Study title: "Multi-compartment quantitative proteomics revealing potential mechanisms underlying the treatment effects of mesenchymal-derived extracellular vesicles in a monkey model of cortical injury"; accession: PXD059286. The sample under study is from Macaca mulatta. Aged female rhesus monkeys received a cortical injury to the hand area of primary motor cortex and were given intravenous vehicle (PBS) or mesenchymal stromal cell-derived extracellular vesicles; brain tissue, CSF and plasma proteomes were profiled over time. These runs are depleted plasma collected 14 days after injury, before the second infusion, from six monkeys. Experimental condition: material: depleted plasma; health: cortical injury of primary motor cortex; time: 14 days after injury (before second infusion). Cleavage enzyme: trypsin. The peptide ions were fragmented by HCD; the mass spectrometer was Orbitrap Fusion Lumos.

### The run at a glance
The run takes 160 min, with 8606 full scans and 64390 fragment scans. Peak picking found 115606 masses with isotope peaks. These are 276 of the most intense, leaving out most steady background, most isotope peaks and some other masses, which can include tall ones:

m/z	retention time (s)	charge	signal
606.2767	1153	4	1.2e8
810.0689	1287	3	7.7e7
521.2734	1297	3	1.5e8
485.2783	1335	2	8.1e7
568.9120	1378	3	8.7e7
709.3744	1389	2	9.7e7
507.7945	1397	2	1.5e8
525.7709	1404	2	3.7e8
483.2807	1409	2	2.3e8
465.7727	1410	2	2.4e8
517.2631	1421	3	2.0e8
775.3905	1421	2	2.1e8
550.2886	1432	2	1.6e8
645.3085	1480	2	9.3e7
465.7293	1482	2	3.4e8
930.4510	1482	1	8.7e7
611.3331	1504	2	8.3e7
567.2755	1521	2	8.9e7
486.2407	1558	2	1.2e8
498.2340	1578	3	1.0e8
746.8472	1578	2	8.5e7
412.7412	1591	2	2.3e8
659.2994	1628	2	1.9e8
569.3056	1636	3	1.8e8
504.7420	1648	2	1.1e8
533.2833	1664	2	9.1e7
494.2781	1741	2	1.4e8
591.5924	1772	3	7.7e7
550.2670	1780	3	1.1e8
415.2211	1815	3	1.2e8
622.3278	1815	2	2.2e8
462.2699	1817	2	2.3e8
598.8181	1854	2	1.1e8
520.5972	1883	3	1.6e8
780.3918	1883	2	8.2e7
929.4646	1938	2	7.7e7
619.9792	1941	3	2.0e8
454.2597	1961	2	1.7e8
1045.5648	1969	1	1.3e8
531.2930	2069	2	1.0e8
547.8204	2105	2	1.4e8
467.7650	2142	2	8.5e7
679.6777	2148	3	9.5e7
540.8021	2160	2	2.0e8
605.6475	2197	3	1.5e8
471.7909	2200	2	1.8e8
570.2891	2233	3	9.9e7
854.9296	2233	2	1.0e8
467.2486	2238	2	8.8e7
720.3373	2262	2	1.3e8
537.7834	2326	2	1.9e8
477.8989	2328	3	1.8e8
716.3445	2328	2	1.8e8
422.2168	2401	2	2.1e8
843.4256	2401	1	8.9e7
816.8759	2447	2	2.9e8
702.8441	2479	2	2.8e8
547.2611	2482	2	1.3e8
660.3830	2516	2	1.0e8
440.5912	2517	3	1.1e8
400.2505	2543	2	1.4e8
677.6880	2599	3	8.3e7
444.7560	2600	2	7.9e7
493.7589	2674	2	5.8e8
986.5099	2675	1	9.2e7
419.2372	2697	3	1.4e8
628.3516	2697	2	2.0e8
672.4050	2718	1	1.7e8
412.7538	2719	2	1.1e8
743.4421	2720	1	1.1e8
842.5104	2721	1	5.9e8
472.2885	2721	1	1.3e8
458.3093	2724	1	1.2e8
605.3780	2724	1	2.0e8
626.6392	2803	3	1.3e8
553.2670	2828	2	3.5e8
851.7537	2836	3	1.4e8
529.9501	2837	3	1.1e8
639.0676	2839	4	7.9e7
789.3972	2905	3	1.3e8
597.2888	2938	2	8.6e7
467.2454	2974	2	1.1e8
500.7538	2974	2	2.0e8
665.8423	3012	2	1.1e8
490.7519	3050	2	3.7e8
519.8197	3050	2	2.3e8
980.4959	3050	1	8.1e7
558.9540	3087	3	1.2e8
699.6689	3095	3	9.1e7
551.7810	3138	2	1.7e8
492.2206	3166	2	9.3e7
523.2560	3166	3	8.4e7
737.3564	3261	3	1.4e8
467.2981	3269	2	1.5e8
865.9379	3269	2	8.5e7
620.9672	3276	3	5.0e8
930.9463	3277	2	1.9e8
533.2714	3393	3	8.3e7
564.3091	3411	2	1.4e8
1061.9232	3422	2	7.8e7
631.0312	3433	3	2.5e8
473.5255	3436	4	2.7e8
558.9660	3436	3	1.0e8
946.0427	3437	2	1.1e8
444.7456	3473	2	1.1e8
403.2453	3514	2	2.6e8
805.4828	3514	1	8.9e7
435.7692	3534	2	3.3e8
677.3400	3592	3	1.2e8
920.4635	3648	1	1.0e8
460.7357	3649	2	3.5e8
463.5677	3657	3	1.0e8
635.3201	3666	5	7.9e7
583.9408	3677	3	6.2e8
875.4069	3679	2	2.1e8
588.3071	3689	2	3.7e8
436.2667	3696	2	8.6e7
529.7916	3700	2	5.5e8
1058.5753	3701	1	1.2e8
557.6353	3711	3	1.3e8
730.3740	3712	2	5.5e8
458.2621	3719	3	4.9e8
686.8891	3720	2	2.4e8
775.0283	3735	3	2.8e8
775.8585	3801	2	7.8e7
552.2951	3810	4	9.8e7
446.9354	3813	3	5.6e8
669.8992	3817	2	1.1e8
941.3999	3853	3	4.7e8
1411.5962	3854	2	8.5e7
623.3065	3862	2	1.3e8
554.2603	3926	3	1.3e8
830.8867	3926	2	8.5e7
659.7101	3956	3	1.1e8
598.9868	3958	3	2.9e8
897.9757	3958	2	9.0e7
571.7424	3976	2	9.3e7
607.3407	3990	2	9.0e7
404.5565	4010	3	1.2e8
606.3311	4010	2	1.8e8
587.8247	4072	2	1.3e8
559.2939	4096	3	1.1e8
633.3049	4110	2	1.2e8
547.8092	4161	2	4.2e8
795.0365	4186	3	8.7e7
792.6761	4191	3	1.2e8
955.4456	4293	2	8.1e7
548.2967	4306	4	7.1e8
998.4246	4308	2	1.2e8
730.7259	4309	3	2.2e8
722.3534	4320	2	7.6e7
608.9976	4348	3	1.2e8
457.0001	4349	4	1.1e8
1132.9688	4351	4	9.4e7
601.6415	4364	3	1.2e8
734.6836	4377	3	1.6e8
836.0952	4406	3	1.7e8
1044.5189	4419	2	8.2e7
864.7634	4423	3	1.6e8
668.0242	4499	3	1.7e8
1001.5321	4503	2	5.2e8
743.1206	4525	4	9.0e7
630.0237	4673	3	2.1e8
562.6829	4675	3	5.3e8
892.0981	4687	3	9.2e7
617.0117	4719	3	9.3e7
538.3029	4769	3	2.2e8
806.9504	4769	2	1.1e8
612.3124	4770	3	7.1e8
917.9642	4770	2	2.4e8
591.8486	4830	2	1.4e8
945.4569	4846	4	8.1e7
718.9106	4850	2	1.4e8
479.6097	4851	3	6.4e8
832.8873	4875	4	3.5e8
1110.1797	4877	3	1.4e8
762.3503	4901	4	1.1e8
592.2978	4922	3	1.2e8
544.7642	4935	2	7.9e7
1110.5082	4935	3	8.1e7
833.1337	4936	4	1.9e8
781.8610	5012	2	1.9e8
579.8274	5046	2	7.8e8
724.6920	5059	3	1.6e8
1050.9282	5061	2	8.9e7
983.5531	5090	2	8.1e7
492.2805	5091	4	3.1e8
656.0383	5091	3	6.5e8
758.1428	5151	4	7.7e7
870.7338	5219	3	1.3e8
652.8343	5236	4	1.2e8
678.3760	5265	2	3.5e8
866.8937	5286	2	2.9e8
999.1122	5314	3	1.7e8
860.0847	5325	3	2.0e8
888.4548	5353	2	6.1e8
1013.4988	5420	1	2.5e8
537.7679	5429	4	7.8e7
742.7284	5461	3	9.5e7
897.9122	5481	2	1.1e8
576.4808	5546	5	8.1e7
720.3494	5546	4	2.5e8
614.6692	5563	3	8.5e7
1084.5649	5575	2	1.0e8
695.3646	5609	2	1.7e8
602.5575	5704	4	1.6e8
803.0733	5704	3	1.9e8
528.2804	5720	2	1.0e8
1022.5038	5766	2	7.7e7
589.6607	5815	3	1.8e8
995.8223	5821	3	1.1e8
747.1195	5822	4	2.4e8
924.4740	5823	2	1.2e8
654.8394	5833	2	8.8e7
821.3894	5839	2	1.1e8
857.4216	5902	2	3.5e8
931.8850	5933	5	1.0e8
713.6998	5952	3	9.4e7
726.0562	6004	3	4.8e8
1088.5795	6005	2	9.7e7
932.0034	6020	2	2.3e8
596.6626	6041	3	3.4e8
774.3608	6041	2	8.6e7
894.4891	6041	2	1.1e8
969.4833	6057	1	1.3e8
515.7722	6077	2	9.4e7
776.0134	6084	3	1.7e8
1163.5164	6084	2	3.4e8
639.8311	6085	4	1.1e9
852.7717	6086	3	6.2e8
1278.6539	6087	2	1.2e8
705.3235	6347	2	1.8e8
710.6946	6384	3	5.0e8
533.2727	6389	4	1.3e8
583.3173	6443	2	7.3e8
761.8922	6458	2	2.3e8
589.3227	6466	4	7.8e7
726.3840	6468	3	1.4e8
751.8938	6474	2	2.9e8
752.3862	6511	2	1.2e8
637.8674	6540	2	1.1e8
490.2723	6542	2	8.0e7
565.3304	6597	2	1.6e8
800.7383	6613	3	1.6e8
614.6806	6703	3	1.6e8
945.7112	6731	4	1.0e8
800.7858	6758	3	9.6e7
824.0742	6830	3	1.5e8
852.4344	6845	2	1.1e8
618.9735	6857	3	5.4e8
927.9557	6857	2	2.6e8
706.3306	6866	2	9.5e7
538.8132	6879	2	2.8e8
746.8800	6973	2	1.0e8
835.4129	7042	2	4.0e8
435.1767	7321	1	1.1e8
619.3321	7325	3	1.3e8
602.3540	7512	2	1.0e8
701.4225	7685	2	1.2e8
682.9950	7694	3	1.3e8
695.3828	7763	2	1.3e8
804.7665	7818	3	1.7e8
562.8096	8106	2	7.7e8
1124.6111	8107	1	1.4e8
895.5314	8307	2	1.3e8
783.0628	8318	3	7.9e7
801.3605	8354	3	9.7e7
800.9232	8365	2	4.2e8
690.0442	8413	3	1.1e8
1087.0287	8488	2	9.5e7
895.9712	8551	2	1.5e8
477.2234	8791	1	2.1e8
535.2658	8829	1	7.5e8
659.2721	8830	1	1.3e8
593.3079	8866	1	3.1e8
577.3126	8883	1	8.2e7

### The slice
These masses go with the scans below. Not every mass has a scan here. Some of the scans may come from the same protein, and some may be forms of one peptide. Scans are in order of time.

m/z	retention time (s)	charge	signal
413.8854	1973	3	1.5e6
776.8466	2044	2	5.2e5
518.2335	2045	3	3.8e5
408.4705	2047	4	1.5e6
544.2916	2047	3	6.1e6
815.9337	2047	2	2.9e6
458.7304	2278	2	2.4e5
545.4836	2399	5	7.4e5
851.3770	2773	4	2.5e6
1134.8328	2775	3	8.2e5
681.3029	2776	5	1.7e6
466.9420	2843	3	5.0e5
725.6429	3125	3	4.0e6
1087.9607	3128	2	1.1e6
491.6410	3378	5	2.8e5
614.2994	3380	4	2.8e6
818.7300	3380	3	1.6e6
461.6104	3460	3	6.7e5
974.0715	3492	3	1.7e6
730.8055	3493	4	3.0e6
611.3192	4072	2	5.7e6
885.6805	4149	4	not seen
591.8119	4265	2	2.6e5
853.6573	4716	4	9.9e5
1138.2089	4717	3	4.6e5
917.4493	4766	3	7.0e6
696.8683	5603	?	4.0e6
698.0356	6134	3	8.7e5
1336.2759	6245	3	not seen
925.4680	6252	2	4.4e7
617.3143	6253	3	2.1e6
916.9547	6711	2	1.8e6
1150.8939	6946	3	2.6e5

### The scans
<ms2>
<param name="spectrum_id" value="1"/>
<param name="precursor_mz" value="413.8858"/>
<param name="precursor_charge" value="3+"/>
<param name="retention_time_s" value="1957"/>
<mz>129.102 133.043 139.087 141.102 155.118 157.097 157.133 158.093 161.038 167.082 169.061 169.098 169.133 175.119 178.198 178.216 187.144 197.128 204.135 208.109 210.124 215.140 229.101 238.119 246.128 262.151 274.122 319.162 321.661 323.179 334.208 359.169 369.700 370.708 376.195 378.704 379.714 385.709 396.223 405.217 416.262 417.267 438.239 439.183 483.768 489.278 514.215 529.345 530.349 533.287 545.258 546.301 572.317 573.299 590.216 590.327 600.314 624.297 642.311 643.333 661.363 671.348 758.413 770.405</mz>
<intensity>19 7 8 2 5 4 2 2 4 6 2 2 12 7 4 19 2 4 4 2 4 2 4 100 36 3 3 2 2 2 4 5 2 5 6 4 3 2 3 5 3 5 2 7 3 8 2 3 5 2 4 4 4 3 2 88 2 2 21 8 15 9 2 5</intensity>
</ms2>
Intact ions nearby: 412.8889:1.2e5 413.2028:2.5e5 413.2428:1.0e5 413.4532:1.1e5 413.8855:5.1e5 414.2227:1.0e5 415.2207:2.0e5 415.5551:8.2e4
Labelled peaks:
y2: 204.135
y3: 319.162
y5: 545.258
y6: 642.311
y6^2+: 321.661
y7: 770.405
y7^2+: 385.709
y9^2+: 483.768
b2: 274.122
y1-H2O: 129.102
y6-H2O: 624.297
a1: 133.043
a2: 246.128
ID: C[Carbamidomethyl]LPVKPPEN[Deamidated]GK (prob. 75%)
Protein: Complement factor H (CFH, H9H3P6), if the peptide is right

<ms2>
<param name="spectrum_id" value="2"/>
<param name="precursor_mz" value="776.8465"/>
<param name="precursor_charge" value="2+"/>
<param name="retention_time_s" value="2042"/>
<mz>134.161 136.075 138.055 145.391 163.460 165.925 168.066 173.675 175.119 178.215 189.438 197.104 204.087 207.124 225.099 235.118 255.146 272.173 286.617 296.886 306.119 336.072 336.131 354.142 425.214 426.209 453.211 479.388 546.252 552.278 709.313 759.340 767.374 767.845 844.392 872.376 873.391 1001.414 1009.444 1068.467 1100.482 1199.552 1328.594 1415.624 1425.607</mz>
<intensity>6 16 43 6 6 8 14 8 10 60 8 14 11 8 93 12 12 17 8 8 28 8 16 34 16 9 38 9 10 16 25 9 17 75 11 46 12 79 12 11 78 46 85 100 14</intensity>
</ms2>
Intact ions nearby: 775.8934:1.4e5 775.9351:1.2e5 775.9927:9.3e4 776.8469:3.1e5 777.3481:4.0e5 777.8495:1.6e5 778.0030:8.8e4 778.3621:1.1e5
Labelled peaks:
y1: 175.119
y2: 272.173
y4: 546.252
y5: 709.313
y6: 872.376
y7: 1001.414
y8: 1100.482
y9: 1199.552
y10: 1328.594
y11: 1415.624
b2: 225.099
b3: 354.142
b4: 453.211
b5: 552.278
b7: 844.392
y2-NH3: 255.146
b3-H2O: 336.131
a2: 197.104
a4: 425.214
prec-H2O^2+: 767.845
Imm-Y: 136.075
ID: HSEVVEYYC[Carbamidomethyl]NPR (prob. 99%)
Protein: a variant or close relative of Complement factor H (CFH, H9H3P6)

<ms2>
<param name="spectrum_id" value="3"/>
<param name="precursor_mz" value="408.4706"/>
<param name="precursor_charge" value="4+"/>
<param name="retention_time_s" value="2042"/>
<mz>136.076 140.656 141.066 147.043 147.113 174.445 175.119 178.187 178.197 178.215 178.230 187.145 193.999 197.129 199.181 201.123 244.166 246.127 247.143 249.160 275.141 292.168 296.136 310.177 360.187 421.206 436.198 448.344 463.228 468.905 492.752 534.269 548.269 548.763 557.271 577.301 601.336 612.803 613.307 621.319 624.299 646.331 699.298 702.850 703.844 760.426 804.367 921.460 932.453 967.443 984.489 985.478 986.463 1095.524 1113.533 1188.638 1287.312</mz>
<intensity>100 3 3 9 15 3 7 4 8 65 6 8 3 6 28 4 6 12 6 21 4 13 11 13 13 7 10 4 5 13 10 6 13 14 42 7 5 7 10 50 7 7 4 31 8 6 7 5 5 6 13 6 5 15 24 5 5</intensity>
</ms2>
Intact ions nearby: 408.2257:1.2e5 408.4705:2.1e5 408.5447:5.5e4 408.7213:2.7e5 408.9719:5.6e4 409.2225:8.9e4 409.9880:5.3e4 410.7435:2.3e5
Labelled peaks:
y1: 147.113
y2: 310.177
y7: 984.489
y7^2+: 492.752
y8: 1113.533
y8^2+: 557.271
y9^2+: 621.319
y10^2+: 702.850
y10^3+: 468.905
y2-H2O: 292.168
y3-NH3: 421.206
y8-H2O: 1095.524
y8-H2O^2+: 548.269
y8-NH3^2+: 548.763
y9-NH3^2+: 612.803
a2: 199.181
Imm-Y: 136.076
y9-NH3^2+ 13C: 613.307
ID: IIYKENERFQYK (prob. 99%)
Protein: Complement factor H (CFH, H9H3P6)

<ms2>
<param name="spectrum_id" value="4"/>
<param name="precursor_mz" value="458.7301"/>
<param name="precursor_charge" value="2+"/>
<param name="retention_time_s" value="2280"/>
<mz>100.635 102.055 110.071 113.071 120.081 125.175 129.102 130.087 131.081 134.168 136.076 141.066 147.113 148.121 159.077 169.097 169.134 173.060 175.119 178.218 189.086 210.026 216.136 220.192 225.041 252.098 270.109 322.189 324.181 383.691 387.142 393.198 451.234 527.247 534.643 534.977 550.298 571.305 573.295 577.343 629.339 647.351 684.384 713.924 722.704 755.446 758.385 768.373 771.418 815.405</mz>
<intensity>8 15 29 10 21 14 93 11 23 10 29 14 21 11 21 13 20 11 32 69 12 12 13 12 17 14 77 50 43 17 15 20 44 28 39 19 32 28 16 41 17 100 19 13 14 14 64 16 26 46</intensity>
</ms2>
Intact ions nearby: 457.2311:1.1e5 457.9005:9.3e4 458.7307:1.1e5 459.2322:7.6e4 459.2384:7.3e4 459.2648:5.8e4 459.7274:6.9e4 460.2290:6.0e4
Labelled peaks:
y1: 175.119
y2: 322.189
y3: 451.234
y4: 550.298
y5: 647.351
y5^2+: 324.181
y6: 758.385
y7: 815.405
b2: 159.077
b3: 270.109
y5-H2O: 629.339
b2-H2O: 141.066
b3-H2O: 252.098
a2: 131.081
Imm-E: 102.055
Imm-F: 120.081
ID: TGE[Dehydrated]PVEFR (prob. 90%)
Protein: a variant or close relative of Complement factor H (CFH, H9H3P6)

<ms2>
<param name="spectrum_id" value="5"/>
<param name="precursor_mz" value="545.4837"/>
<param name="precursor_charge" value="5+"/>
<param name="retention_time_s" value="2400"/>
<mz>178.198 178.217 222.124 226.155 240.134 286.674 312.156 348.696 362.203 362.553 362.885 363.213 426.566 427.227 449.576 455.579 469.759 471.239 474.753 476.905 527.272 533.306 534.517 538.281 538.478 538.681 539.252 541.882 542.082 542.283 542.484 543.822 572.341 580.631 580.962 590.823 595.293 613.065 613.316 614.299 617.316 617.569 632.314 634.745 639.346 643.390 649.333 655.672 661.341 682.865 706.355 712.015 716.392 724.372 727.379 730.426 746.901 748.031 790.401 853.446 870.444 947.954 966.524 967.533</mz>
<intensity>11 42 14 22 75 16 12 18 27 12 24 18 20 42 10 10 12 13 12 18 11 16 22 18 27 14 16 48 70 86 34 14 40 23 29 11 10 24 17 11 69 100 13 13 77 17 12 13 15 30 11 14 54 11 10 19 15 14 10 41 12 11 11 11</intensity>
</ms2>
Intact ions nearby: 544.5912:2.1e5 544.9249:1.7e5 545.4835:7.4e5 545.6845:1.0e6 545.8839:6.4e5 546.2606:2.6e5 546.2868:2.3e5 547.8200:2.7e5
Labelled peaks:
y3: 362.203
y5: 572.341
y5^2+: 286.674
y7: 716.392
y8: 853.446
y8^2+: 427.227
y9: 966.524
y10^2+: 533.306
y11^2+: 590.823
y12^2+: 639.346
y12^3+: 426.566
y13^2+: 682.865
y13^3+: 455.579
y14^2+: 746.901
y16^2+: 870.444
y16^3+: 580.631
y18^3+: 661.341
y21^3+: 790.401
b2-H2O: 240.134
b6-H2O: 724.372
b9-H2O^2+: 527.272
prec-H2O^5+: 541.882
prec-NH3^5+: 542.082
int(KP): 226.155
int(PDV): 312.156
int(PKC[Carbamidomethyl]VE): 614.299
int(PKC[Carbamidomethyl]VEI): 727.379
prec-NH3^5+ 13C: 542.283
prec-NH3^5+ 13C2: 542.484
y16^3+ 13C: 580.962
y9 13C: 967.533
ID: EKPKC[Carbamidomethyl]VEISC[Carbamidomethyl]KSPDVIHGSPISQK (prob. 99%)
Protein: Complement factor H (CFH, H9H3P6)

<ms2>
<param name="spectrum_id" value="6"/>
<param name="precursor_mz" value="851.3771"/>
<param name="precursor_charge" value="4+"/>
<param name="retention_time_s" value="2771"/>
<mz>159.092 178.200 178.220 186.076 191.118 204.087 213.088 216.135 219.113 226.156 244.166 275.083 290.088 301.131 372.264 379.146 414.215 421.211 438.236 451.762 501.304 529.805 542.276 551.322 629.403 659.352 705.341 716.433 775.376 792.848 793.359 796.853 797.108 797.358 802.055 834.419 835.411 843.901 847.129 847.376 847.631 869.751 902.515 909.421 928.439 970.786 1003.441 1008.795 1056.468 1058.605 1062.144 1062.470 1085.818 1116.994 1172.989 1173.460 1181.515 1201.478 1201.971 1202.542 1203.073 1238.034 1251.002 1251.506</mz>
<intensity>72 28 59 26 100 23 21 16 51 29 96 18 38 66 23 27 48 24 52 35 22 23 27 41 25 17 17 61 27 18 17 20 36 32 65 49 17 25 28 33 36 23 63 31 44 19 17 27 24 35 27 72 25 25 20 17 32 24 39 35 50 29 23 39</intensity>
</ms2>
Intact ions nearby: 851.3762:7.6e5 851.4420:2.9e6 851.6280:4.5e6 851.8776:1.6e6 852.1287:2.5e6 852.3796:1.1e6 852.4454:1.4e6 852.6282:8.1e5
Labelled peaks:
y2: 244.166
y3: 372.264
y4: 501.304
y5: 629.403
y6: 716.433
y7: 902.515
y7^2+: 451.762
y9: 1058.605
y9^2+: 529.805
y13^2+: 775.376
y14^2+: 843.901
y15^2+: 909.421
y19^2+: 1116.994
y20^2+: 1181.515
y25^3+: 970.786
y26^3+: 1008.795
y27^3+: 1062.144
y27^4+: 796.853
y28^3+: 1085.818
b2: 219.113
b3: 379.146
b21^2+: 1201.478
b22^2+: 1251.002
y2-H2O: 226.156
y20-NH3^2+: 1172.989
a2: 191.118
prec-NH3^4+: 847.129
int(SK): 216.135
int(C[Carbamidomethyl]N): 275.083
Imm-W: 159.092
y27^4+ 13C: 797.108
y27^4+ 13C2: 797.358
prec-NH3^4+ 13C: 847.376
prec-NH3^4+ 13C2: 847.631
y27^3+ 13C: 1062.470
b21^2+ 13C: 1201.971
b22^2+ 13C: 1251.506
ID: FAC[Carbamidomethyl]NSGYKIEGDNEMHC[Carbamidomethyl]SEDGVWSKEKPK (prob. 99%)
Protein: Complement factor H (CFH, H9H3P6)

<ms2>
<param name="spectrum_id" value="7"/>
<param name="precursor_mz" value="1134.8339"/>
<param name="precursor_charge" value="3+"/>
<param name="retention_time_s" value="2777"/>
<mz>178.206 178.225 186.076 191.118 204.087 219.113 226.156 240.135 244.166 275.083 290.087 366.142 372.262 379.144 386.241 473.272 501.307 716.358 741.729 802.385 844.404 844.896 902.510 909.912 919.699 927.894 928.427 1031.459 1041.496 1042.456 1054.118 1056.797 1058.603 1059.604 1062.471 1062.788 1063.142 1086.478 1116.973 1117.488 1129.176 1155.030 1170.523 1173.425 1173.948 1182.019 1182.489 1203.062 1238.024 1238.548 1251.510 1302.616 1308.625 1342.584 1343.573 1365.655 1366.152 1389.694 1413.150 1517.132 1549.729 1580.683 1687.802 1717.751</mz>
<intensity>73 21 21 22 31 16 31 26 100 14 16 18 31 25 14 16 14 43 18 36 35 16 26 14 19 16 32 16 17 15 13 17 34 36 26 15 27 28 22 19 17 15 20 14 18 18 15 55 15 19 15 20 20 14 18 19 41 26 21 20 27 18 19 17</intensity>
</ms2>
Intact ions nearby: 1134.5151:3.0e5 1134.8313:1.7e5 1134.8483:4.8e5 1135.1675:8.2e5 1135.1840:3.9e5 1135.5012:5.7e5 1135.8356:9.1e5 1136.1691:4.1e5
Same neutral mass as scan 6, at another charge and at about the same time. Shared peaks include that scan's b2, b3, y2, y3, y4, y7, y9 and y19^2+.
Labelled peaks:
y2: 244.166
y3: 372.262
y4: 501.307
y7: 902.510
y9: 1058.603
y12: 1389.694
y13: 1549.729
y19^2+: 1116.973
b2: 219.113
b3: 379.144
b9: 1041.496
b10: 1170.523
b12: 1342.584
y2-H2O: 226.156
a2: 191.118
prec-NH3^3+: 1129.176
int(KEK): 386.241
int(SKEK): 473.272
y9 13C: 1059.604
ID: FAC[Carbamidomethyl]NSGYKIEGDNEMHC[Carbamidomethyl]SEDGVWSKEKPK (prob. 90%)
Protein: Complement factor H (CFH, H9H3P6)

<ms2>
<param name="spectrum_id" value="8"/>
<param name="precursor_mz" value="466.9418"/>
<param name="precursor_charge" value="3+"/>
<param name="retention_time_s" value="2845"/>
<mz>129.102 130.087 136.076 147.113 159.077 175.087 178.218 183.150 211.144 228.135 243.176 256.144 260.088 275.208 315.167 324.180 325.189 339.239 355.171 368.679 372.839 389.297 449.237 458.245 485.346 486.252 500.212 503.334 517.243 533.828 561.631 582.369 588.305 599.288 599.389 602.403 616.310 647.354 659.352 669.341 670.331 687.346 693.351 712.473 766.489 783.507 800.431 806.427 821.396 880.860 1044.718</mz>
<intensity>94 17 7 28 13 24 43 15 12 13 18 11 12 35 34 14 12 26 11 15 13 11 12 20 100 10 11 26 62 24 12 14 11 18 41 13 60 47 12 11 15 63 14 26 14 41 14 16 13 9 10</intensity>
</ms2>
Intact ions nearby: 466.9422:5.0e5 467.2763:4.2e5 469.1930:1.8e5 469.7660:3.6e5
Labelled peaks:
y1: 147.113
y2: 275.208
y4: 485.346
y4^2+: 243.176
y5: 599.389
y6: 712.473
y7: 783.507
b3: 315.167
b4: 517.243
b5: 616.310
b6: 687.346
b7: 800.431
y1-H2O: 129.102
y1-NH3: 130.087
y7-NH3: 766.489
b4-NH3: 500.212
b5-NH3: 599.288
b6-H2O: 669.341
a6: 659.352
int(PL-CO): 183.150
int(PL): 211.144
int(LN): 228.135
int(LNP): 325.189
int(PLK): 339.239
ID: KGEW[Oxidation]VALNPLKK (prob. 90%)
Protein: Complement factor H (CFH, H9H3P6)

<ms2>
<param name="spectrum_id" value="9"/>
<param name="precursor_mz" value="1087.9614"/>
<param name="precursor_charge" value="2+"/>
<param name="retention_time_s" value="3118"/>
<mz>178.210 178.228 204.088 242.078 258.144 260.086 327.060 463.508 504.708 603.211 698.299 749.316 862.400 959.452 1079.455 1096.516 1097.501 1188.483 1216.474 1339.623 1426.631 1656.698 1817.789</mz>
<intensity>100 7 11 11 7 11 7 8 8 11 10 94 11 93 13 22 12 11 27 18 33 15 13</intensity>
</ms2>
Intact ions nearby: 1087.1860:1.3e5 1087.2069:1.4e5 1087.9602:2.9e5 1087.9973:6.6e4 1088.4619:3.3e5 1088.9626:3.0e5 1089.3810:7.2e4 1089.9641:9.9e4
Labelled peaks:
y6: 749.316
y7: 862.400
y8: 959.452
y9: 1096.516
y11: 1339.623
b3: 260.086
b11: 1216.474
b13: 1426.631
y2-H2O: 258.144
b3-H2O: 242.078
a11: 1188.483
prec-NH3^2+: 1079.455
int(PSC[Carbamidomethyl]EE): 603.211
ID: GDSVC[Carbamidomethyl]TESGWHPLPSC[Carbamidomethyl]EEK (prob. 90%)
Protein: Complement factor H (CFH, H9H3P6)

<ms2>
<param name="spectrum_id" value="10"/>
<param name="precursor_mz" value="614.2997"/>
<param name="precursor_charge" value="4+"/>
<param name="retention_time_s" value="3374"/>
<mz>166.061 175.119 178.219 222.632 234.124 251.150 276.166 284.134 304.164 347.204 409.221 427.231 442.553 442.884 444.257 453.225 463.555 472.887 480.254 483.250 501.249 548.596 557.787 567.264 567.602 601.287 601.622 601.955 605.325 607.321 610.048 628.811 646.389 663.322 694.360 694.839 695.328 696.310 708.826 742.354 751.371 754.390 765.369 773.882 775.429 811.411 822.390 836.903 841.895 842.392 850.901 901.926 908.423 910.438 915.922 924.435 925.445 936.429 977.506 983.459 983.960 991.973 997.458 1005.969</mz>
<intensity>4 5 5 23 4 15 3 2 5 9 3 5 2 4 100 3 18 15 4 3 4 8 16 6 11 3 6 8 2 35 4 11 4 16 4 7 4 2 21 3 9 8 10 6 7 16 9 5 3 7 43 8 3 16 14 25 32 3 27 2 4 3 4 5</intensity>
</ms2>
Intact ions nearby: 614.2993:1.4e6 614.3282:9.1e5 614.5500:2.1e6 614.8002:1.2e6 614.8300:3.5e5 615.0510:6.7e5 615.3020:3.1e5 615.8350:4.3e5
Labelled peaks:
y1: 175.119
y2: 276.166
y3: 347.204
y4: 444.257
y4^2+: 222.632
y5: 607.321
y5^2+: 304.164
y6: 754.390
y7: 811.411
y8: 925.445
b5: 567.264
b5^2+: 284.134
b6: 696.310
b8^2+: 483.250
b10^2+: 628.811
b11^2+: 708.826
b11^3+: 472.887
b12^2+: 765.369
b13^2+: 822.390
b13^3+: 548.596
b14^2+: 850.901
b14^3+: 567.602
b15^2+: 924.435
b16^2+: 1005.969
y4-NH3: 427.231
y8-NH3: 908.423
b14-H2O^2+: 841.895
b14-NH3^2+: 842.392
b15-NH3^2+: 915.922
b16-NH3^2+: 997.458
prec-NH3^4+: 610.048
ID: HRTGDEIRYQC[Carbamidomethyl]INGFYPATR (prob. 99%)
Protein: Complement factor H (CFH, H9H3P6)

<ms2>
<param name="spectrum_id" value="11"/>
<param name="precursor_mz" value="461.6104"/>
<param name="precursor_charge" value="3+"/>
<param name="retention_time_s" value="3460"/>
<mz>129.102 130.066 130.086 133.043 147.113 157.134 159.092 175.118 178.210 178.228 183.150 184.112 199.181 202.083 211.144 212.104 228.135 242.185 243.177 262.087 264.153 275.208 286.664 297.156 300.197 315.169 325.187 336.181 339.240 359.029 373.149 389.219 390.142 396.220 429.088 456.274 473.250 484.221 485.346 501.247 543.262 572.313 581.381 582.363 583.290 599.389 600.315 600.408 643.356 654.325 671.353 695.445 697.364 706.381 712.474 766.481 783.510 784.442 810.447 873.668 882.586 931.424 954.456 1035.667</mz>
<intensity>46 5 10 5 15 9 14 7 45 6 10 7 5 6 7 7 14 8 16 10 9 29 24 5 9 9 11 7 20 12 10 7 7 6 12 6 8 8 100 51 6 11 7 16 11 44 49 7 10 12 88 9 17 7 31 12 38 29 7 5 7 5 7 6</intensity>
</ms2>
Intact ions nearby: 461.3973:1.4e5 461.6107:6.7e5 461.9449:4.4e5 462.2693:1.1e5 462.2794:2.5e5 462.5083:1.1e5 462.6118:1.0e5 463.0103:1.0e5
Against scan 8, this peptide measures about 15.99 Da lighter. Shared peaks include scan 8's b3, y1, y2, y4, y4^2+, y5, y6 and y7. Moved by the same mass: that scan's b4 to 501.247, b5 to 600.315, b6 to 671.353, b7 to 784.442.
Labelled peaks:
y1: 147.113
y2: 275.208
y4: 485.346
y4^2+: 243.177
y5: 599.389
y5^2+: 300.197
y6: 712.474
y7: 783.510
y8: 882.586
b3: 315.169
b4: 501.247
b5: 600.315
b6: 671.353
b6^2+: 336.181
b7: 784.442
y1-H2O: 129.102
y1-NH3: 130.086
y5-NH3: 582.363
y6-NH3: 695.445
y7-NH3: 766.481
b3-H2O: 297.156
b4-NH3: 484.221
b5-NH3: 583.290
b6-NH3: 654.325
a4: 473.250
a6: 643.356
int(PL-CO): 183.150
int(PL): 211.144
int(NP): 212.104
int(LN): 228.135
int(LK): 242.185
int(LNP): 325.187
int(PLK): 339.240
int(GEW): 373.149
Imm-W: 159.092
ID: KGEWVALNPLKK (prob. 99%)
Protein: Complement factor H (CFH, H9H3P6)

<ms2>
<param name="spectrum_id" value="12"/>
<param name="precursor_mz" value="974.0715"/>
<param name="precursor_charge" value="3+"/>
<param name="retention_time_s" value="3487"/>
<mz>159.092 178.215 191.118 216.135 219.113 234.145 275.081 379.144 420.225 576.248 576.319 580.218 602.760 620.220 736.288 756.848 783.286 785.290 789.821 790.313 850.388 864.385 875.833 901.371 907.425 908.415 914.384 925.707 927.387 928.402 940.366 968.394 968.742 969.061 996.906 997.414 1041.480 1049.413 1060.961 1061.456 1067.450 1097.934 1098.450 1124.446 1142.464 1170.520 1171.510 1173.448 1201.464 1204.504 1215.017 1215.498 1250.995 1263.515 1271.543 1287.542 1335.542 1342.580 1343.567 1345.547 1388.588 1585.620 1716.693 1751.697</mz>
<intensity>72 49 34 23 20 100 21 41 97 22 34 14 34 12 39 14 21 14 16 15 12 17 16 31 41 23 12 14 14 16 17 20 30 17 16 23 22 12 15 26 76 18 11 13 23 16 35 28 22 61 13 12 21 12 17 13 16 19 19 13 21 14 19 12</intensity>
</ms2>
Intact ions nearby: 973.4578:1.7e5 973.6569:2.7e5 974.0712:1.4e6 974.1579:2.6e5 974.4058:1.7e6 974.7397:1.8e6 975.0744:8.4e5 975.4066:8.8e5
Relative to scan 6, this peptide measures about 482.29 Da lighter. Shared peaks include scan 6's b2, b3, b21^2+ and b22^2+. Shifted by that mass, divided by the ion's charge: scan 6's y6 to 234.145 (y2 here), y7 to 420.225 (y3 here), y9 to 576.319 (y5 here), y14^2+ to 602.760 (y10^2+ here), y19^2+ to 875.833 (y15^2+ here).
Labelled peaks:
y2: 234.145
y3: 420.225
y5: 576.319
y8: 907.425
y9: 1067.450
y10: 1204.504
y10^2+: 602.760
y11: 1335.542
y13^2+: 789.821
y15^2+: 875.833
y16^2+: 940.366
y17^2+: 996.906
y18^2+: 1060.961
y22^2+: 1271.543
y23^3+: 901.371
b2: 219.113
b3: 379.144
b5: 580.218
b8: 928.402
b9: 1041.480
b10: 1170.520
b12: 1342.580
b15: 1716.693
b16^2+: 927.387
b21^2+: 1201.464
b22^2+: 1250.995
y2-H2O: 216.135
b6-NH3: 620.220
b7-NH3: 783.286
a2: 191.118
prec-NH3^3+: 968.394
int(C[Carbamidomethyl]N): 275.081
Imm-W: 159.092
y17^2+ 13C: 997.414
y18^2+ 13C: 1061.456
ID: FAC[Carbamidomethyl]NSGYKIEGDNEMHC[Carbamidomethyl]SEDGVWSK (prob. 99%)
Protein: Complement factor H (CFH, H9H3P6)

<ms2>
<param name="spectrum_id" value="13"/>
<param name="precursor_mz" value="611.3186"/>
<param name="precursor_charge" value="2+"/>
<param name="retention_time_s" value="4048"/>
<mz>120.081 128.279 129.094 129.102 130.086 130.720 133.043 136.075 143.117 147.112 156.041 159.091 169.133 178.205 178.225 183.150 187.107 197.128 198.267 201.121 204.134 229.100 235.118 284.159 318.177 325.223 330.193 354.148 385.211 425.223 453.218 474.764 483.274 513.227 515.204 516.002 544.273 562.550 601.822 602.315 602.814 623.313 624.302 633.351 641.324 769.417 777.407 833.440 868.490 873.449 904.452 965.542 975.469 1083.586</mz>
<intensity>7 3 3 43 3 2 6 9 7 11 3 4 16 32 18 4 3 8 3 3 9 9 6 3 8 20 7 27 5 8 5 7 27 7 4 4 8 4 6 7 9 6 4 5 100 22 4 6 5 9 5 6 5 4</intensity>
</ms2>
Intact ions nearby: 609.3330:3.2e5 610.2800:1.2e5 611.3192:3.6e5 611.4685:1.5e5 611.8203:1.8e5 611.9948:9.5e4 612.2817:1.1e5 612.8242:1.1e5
Labelled peaks:
y1: 147.112
y2: 204.134
y3: 318.177
y5: 544.273
y6: 641.324
y7: 769.417
y7^2+: 385.211
y8: 868.490
y9: 965.542
y9^2+: 483.274
b3: 354.148
b4: 453.218
b8: 904.452
y1-H2O: 129.102
y1-NH3: 130.086
y2-NH3: 187.107
y6-H2O: 623.313
y6-NH3: 624.302
y9-NH3^2+: 474.764
a2: 229.100
a4: 425.223
prec-H2O^2+: 602.315
prec-NH3^2+: 602.814
int(PV-CO): 169.133
int(PV): 197.128
int(PVK): 325.223
ID: C[Pyro-carbamidomethyl]LPVKPPENGK (prob. 75%)
Protein: Complement factor H (CFH, H9H3P6), if the peptide is right

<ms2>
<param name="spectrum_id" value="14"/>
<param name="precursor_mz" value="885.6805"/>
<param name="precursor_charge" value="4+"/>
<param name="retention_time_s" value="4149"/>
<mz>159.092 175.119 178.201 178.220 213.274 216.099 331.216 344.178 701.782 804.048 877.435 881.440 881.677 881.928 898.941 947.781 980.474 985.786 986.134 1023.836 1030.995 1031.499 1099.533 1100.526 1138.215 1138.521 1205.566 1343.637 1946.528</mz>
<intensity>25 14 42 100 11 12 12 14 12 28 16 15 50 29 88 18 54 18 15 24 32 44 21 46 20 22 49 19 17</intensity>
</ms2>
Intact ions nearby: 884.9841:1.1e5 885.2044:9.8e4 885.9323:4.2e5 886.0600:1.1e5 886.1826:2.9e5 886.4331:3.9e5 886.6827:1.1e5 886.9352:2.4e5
Labelled peaks:
y1: 175.119
y15^2+: 898.941
y16^2+: 980.474
y17^2+: 1030.995
y20^2+: 1205.566
y20^3+: 804.048
y24^3+: 947.781
Imm-W: 159.092
y17^2+ 13C: 1031.499
ID: KNTEILTGSWPDHTYPEGTEAIYKC[Carbamidomethyl]RPGYR (prob. 60%)
Protein: Complement factor H (CFH, H9H3P6), if the peptide is right

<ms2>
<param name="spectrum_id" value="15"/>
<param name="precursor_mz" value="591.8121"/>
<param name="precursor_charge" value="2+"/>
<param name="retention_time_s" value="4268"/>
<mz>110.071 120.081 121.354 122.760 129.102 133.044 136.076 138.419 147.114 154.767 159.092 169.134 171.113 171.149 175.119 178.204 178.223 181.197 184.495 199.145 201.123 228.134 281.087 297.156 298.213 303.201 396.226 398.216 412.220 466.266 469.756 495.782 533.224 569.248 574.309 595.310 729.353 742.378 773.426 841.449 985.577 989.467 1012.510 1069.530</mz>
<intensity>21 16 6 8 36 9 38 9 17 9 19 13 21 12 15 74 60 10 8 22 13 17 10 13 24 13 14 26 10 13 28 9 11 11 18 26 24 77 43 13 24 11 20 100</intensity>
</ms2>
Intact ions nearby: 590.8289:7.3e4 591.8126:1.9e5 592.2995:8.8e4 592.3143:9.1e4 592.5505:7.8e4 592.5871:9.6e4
Labelled peaks:
y1: 147.114
y3: 303.201
y4: 466.266
y5: 595.310
y6: 742.378
y7: 841.449
y9: 1012.510
y10: 1069.530
b2: 171.113
b3: 228.134
y1-H2O: 129.102
y7-H2O^2+: 412.220
Imm-F: 120.081
Imm-Y: 136.076
ID: IGGNVFEYGVK (prob. 99%)
Protein: Complement factor H (CFH, H9H3P6)

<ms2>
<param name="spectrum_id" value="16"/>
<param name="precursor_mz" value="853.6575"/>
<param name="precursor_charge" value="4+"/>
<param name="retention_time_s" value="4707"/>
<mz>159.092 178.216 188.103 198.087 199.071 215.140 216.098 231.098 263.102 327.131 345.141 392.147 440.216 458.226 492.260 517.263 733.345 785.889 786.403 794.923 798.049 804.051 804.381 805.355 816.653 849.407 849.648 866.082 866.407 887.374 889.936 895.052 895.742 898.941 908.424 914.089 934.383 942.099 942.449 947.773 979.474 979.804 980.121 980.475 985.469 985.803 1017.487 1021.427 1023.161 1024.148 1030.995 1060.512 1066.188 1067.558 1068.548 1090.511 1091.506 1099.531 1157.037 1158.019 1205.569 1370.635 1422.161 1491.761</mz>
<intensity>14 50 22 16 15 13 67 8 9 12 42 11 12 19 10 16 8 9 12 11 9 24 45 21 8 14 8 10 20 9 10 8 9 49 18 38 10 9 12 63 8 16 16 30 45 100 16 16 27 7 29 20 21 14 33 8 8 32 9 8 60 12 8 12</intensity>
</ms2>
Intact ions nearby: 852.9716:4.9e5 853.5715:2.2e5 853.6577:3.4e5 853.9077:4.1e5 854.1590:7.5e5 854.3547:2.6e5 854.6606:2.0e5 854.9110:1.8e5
Labelled peaks:
y4: 492.260
y13^2+: 785.889
y15^2+: 898.941
y16^2+: 980.475
y17^2+: 1030.995
y18^3+: 733.345
y20^2+: 1205.569
y20^3+: 804.051
y21^3+: 866.082
y23^2+: 1370.635
y23^3+: 914.089
y24^3+: 947.773
y25^3+: 985.469
y26^3+: 1023.161
y27^3+: 1066.188
b2: 216.098
b3: 345.141
b4: 458.226
b10: 1099.531
b21^2+: 1157.037
y15-H2O^2+: 889.936
y18-H2O^2+: 1090.511
b2-H2O: 198.087
b2-NH3: 199.071
b3-H2O: 327.131
b4-H2O: 440.216
b20-H2O^2+: 1091.506
a2: 188.103
prec-NH3^4+: 849.407
int(LT): 215.140
int(TE): 231.098
Imm-W: 159.092
y20^3+ 13C: 804.381
y25^3+ 13C: 985.803
ID: NTEILTGSWPDHTYPEGTEAIYKC[Carbamidomethyl]RPGYR (prob. 99%)
Protein: Complement factor H (CFH, H9H3P6)

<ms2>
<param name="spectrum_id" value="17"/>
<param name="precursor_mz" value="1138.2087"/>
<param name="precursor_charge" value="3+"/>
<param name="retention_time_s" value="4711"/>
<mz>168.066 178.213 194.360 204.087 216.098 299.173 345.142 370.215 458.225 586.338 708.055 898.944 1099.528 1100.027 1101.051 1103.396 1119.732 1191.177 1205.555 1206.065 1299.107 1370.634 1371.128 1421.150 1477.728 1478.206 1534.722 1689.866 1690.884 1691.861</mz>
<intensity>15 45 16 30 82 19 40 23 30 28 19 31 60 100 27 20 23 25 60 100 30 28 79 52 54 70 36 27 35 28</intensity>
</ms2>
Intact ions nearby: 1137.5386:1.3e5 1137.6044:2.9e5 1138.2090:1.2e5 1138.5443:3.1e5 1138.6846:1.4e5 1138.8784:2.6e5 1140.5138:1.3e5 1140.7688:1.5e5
Labelled peaks:
y15^2+: 898.944
y20^2+: 1205.555
y23^2+: 1370.634
y24^2+: 1421.150
b2: 216.098
b3: 345.142
b4: 458.225
b10: 1099.528
y20^2+ 13C: 1206.065
y23^2+ 13C: 1371.128
ID: NTEILTGSWPDHTYPEGTEAIYKC[Carbamidomethyl]RPGYR via the M+1 peak (prob. 90%)
Protein: Complement factor H (CFH, H9H3P6)

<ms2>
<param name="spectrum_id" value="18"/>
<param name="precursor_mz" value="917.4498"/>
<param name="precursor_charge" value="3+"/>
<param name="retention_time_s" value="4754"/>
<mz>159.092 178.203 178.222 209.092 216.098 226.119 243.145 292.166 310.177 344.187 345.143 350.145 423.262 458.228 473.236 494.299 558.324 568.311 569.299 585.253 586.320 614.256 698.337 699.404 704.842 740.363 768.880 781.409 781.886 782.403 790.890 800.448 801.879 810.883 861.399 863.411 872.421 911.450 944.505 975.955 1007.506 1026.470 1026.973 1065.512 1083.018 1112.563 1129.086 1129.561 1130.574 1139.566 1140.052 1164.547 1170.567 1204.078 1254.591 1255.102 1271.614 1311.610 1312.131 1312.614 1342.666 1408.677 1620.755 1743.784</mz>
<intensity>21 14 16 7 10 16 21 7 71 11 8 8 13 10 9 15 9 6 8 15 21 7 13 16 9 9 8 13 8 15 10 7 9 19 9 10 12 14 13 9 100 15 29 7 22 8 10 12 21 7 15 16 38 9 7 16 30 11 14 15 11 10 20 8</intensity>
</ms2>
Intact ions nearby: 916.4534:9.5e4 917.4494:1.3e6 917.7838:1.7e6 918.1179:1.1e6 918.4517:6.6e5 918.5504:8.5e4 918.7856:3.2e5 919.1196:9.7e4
Labelled peaks:
y2: 310.177
y3: 423.262
y4: 494.299
y7: 781.409
y9: 1007.506
y10: 1170.567
y11: 1271.614
y12: 1408.677
y12^2+: 704.842
y14: 1620.755
y14^2+: 810.883
y17^2+: 975.955
y18^2+: 1026.470
y19^2+: 1083.018
y20^2+: 1139.566
y21^2+: 1204.078
y22^2+: 1254.591
y23^2+: 1311.610
b2: 243.145
b4: 473.236
b5: 586.320
b6: 699.404
b7: 800.448
b9: 944.505
b10: 1130.574
b12: 1342.666
b13^2+: 740.363
b14^2+: 790.890
b15^2+: 872.421
b21^2+: 1164.547
y2-H2O: 292.166
y14-H2O^2+: 801.879
b2-NH3: 226.119
b5-H2O: 568.311
b5-NH3: 569.299
b10-H2O: 1112.563
b14-H2O^2+: 781.886
b15-H2O^2+: 863.411
a5: 558.324
prec-H2O^3+: 911.450
int(NT): 216.098
int(NTE): 345.143
int(PDH): 350.145
int(NTEI): 458.228
int(PEGTEA): 585.253
int(PDHTY): 614.256
Imm-W: 159.092
y18^2+ 13C: 1026.973
y22^2+ 13C: 1255.102
ID: KNTEILTGSWPDHTYPEGTEAIYK (prob. 99%)
Protein: Complement factor H (CFH, H9H3P6)

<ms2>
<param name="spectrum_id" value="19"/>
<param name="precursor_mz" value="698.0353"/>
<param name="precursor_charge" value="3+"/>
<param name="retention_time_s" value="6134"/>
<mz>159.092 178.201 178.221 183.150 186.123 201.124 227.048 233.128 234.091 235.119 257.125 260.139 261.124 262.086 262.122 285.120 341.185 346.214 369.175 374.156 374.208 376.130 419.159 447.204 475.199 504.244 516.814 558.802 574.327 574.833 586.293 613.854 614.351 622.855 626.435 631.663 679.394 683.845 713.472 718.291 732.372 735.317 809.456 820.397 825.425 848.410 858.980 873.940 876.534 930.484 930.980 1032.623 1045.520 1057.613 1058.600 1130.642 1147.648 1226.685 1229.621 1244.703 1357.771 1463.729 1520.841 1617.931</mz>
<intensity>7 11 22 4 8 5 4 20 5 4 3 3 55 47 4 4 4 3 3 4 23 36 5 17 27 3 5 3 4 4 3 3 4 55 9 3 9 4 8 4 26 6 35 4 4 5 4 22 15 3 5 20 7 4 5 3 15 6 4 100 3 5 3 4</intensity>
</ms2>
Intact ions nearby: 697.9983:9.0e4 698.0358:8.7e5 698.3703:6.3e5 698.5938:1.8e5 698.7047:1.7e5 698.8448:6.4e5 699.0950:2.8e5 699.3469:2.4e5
Labelled peaks:
y5: 626.435
y6: 713.472
y7: 876.534
y9: 1032.623
y9^2+: 516.814
y10: 1147.648
y10^2+: 574.327
y11: 1244.703
y11^2+: 622.855
y12: 1357.771
y12^2+: 679.394
y13: 1520.841
y14^2+: 809.456
y15^2+: 858.980
b2: 262.086
b3: 376.130
b4: 475.199
b6: 735.317
b7: 848.410
y10-NH3: 1130.642
y11-H2O: 1226.685
y11-H2O^2+: 613.854
y11-NH3^2+: 614.351
b6-NH3: 718.291
a2: 234.091
a4: 447.204
int(PY-CO): 233.128
int(PY): 261.124
int(PN[Deamidated]GV): 369.175
int(PYI): 374.208
int(PYIPN[Deamidated]): 586.293
y10^2+ 13C: 574.833
ID: TC[Carbamidomethyl]NVPYIPN[Deamidated]GVYSPLRIK (prob. 99%)
Protein: Complement factor H (CFH, H9H3P6)

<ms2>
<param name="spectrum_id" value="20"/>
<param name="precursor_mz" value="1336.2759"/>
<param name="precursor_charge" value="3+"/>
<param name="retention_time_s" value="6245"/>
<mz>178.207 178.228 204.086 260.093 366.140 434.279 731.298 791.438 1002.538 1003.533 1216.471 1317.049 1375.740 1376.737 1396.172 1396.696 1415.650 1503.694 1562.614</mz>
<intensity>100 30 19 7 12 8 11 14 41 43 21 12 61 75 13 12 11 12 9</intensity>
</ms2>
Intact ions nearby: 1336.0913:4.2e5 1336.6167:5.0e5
Labelled peaks:
y7: 791.438
y9: 1003.533
y12: 1376.737
y24^2+: 1396.172
b3: 260.093
b11: 1216.471
ID: GDSVC[Carbamidomethyl]TESGWHPLPSC[Carbamidomethyl]EEKTC[Carbamidomethyl]NVPYIPN[Deamidated]GVYSPLR (prob. 50%)
Protein: Complement factor H (CFH, H9H3P6), if the peptide is right

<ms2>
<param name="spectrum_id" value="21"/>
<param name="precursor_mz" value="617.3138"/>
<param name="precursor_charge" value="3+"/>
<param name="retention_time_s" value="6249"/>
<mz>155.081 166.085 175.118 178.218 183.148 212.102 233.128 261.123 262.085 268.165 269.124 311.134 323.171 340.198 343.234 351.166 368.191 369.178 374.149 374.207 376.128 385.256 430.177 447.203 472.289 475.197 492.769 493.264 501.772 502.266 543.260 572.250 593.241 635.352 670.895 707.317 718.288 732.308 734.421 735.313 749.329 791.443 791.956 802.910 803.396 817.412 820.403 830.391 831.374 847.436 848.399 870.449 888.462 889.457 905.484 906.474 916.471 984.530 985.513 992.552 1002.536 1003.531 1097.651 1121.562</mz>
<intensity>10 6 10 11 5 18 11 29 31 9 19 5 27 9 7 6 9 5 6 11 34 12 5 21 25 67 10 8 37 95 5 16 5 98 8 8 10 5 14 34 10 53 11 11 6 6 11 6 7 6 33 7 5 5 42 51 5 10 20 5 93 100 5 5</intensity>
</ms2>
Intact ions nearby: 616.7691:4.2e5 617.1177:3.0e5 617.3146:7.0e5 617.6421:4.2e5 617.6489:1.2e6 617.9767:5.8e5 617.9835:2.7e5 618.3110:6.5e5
Against scan 19, the neutral mass is about 242.16 Da lighter. The peaks in common include scan 19's b2, b3, b4, b6 and b7. Moved by the same mass, divided by the ion's charge: that scan's y10 to 905.484 (y8 here), y11 to 1002.536 (y9 here), y11^2+ to 501.772 (y9^2+ here).
Labelled peaks:
y1: 175.118
y3: 385.256
y4: 472.289
y5: 635.352
y6: 734.421
y7: 791.443
y8: 905.484
y9: 1002.536
y9^2+: 501.772
b2: 262.085
b3: 376.128
b4: 475.197
b5: 572.250
b6: 735.313
b7: 848.399
y8-NH3: 888.462
y9-H2O: 984.530
y9-NH3: 985.513
y9-H2O^2+: 492.769
y9-NH3^2+: 493.264
b6-NH3: 718.288
b7-H2O: 830.391
b7-NH3: 831.374
a4: 447.203
a6: 707.317
a7: 820.403
int(PN): 212.102
int(PY-CO): 233.128
int(PY): 261.123
int(PNG): 269.124
int(PNGV): 368.191
int(C[Carbamidomethyl]NV): 374.149
int(PYI): 374.207
y9 13C: 1003.531
ID: TC[Carbamidomethyl]NVPYIPNGVYSPLR (prob. 99%)
Protein: Complement factor H (CFH, H9H3P6)

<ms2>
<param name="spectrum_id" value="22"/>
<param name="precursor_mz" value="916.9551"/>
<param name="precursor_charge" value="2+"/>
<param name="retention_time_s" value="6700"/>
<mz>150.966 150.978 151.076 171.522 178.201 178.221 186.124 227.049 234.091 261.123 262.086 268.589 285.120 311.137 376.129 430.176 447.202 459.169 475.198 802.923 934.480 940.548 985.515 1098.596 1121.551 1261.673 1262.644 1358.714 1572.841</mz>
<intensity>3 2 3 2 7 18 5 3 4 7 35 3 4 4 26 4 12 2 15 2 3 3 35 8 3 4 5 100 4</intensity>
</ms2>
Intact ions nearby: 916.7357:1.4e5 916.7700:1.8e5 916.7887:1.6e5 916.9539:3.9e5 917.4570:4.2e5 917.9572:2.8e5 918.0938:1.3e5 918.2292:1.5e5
Labelled peaks:
y9: 985.515
y10: 1098.596
y12: 1358.714
b2: 262.086
b3: 376.129
b4: 475.198
a2: 234.091
a4: 447.202
int(PY): 261.123
ID: TC[Carbamidomethyl]NVPYIPN[Ammonia-loss]GVYSPLR (prob. 35%)
Protein: Complement factor H (CFH, H9H3P6), if the peptide is right

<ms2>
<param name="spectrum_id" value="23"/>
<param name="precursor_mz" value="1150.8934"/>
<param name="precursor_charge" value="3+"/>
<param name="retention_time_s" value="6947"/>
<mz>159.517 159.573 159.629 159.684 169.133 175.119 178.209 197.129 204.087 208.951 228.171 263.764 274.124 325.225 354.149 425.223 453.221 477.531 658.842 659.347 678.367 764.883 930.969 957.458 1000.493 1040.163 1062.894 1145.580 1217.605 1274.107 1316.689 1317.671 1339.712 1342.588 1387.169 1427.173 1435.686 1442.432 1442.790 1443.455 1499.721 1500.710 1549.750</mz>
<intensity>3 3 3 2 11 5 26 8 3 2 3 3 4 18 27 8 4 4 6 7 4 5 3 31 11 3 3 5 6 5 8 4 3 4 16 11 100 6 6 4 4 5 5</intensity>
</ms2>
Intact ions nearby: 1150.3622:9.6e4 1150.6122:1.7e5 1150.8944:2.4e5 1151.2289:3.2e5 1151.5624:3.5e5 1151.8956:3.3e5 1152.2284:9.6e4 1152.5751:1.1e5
Labelled peaks:
y1: 175.119
y10^2+: 658.842
y12^2+: 764.883
y22^2+: 1274.107
y24^2+: 1387.169
y25^2+: 1435.686
y26^2+: 1499.721
b3: 354.149
b4: 453.221
b6: 678.367
y25-NH3^2+: 1427.173
b9-H2O: 1000.493
a4: 425.223
int(PV-CO): 169.133
int(PV): 197.129
int(VK): 228.171
int(PVK): 325.225
y10^2+ 13C: 659.347
ID: C[Pyro-carbamidomethyl]LPVKPPENGKIMSGAMEPDREYYFGQVVR (prob. 40%)
Protein: a variant or close relative of Complement factor H (CFH, H9H3P6), if the peptide is right

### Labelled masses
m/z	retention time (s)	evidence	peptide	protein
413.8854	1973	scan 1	C[Carbamidomethyl]LPVKPPEN[Deamidated]GK (uncertain)	CFH, if the peptide is right
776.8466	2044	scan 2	HSEVVEYYC[Carbamidomethyl]NPR	a variant or close relative of CFH
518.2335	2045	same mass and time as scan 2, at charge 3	HSEVVEYYC[Carbamidomethyl]NPR	a variant or close relative of CFH
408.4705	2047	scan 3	IIYKENERFQYK	CFH
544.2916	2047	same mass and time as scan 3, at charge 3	IIYKENERFQYK	CFH
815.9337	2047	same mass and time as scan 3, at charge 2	IIYKENERFQYK	CFH
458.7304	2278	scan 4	TGE[Dehydrated]PVEFR	a variant or close relative of CFH
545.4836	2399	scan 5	EKPKC[Carbamidomethyl]VEISC[Carbamidomethyl]KSPDVIHGSPISQK	CFH
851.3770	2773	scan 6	FAC[Carbamidomethyl]NSGYKIEGDNEMHC[Carbamidomethyl]SEDGVWSKEKPK	CFH
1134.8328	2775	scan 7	FAC[Carbamidomethyl]NSGYKIEGDNEMHC[Carbamidomethyl]SEDGVWSKEKPK	CFH
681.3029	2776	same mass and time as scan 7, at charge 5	FAC[Carbamidomethyl]NSGYKIEGDNEMHC[Carbamidomethyl]SEDGVWSKEKPK	CFH
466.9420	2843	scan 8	KGEW[Oxidation]VALNPLKK	CFH
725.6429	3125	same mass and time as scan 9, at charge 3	GDSVC[Carbamidomethyl]TESGWHPLPSC[Carbamidomethyl]EEK	CFH
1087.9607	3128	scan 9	GDSVC[Carbamidomethyl]TESGWHPLPSC[Carbamidomethyl]EEK	CFH
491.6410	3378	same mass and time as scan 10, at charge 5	HRTGDEIRYQC[Carbamidomethyl]INGFYPATR	CFH
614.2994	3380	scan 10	HRTGDEIRYQC[Carbamidomethyl]INGFYPATR	CFH
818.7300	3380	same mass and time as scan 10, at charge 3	HRTGDEIRYQC[Carbamidomethyl]INGFYPATR	CFH
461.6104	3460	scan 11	KGEWVALNPLKK	CFH
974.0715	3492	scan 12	FAC[Carbamidomethyl]NSGYKIEGDNEMHC[Carbamidomethyl]SEDGVWSK	CFH
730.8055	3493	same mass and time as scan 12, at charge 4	FAC[Carbamidomethyl]NSGYKIEGDNEMHC[Carbamidomethyl]SEDGVWSK	CFH
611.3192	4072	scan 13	C[Pyro-carbamidomethyl]LPVKPPENGK (uncertain)	CFH, if the peptide is right
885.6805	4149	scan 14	KNTEILTGSWPDHTYPEGTEAIYKC[Carbamidomethyl]RPGYR (uncertain)	CFH, if the peptide is right
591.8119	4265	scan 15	IGGNVFEYGVK	CFH
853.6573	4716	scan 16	NTEILTGSWPDHTYPEGTEAIYKC[Carbamidomethyl]RPGYR	CFH
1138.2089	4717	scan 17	NTEILTGSWPDHTYPEGTEAIYKC[Carbamidomethyl]RPGYR via the M+1 peak	CFH
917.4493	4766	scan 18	KNTEILTGSWPDHTYPEGTEAIYK	CFH
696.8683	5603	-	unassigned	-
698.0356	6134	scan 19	TC[Carbamidomethyl]NVPYIPN[Deamidated]GVYSPLRIK	CFH
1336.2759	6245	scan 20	GDSVC[Carbamidomethyl]TESGWHPLPSC[Carbamidomethyl]EEKTC[Carbamidomethyl]NVPYIPN[Deamidated]GVYSPLR (only a guess)	CFH, if the peptide is right
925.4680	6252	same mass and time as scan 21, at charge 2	TC[Carbamidomethyl]NVPYIPNGVYSPLR	CFH
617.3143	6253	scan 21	TC[Carbamidomethyl]NVPYIPNGVYSPLR	CFH
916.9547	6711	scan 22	TC[Carbamidomethyl]NVPYIPN[Ammonia-loss]GVYSPLR (only a guess)	CFH, if the peptide is right
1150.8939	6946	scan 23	C[Pyro-carbamidomethyl]LPVKPPENGKIMSGAMEPDREYYFGQVVR (only a guess)	a variant or close relative of CFH, if the peptide is right

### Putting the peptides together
- Scans 2, 3, 4, 5, 6, 7, 8, 9, 10, 11, 12, 15, 16, 17, 18, 19 and 21: 14 peptides of Complement factor H (CFH, H9H3P6) or of its close relatives. Scans 1, 13, 14, 20, 22 and 23 may belong here too.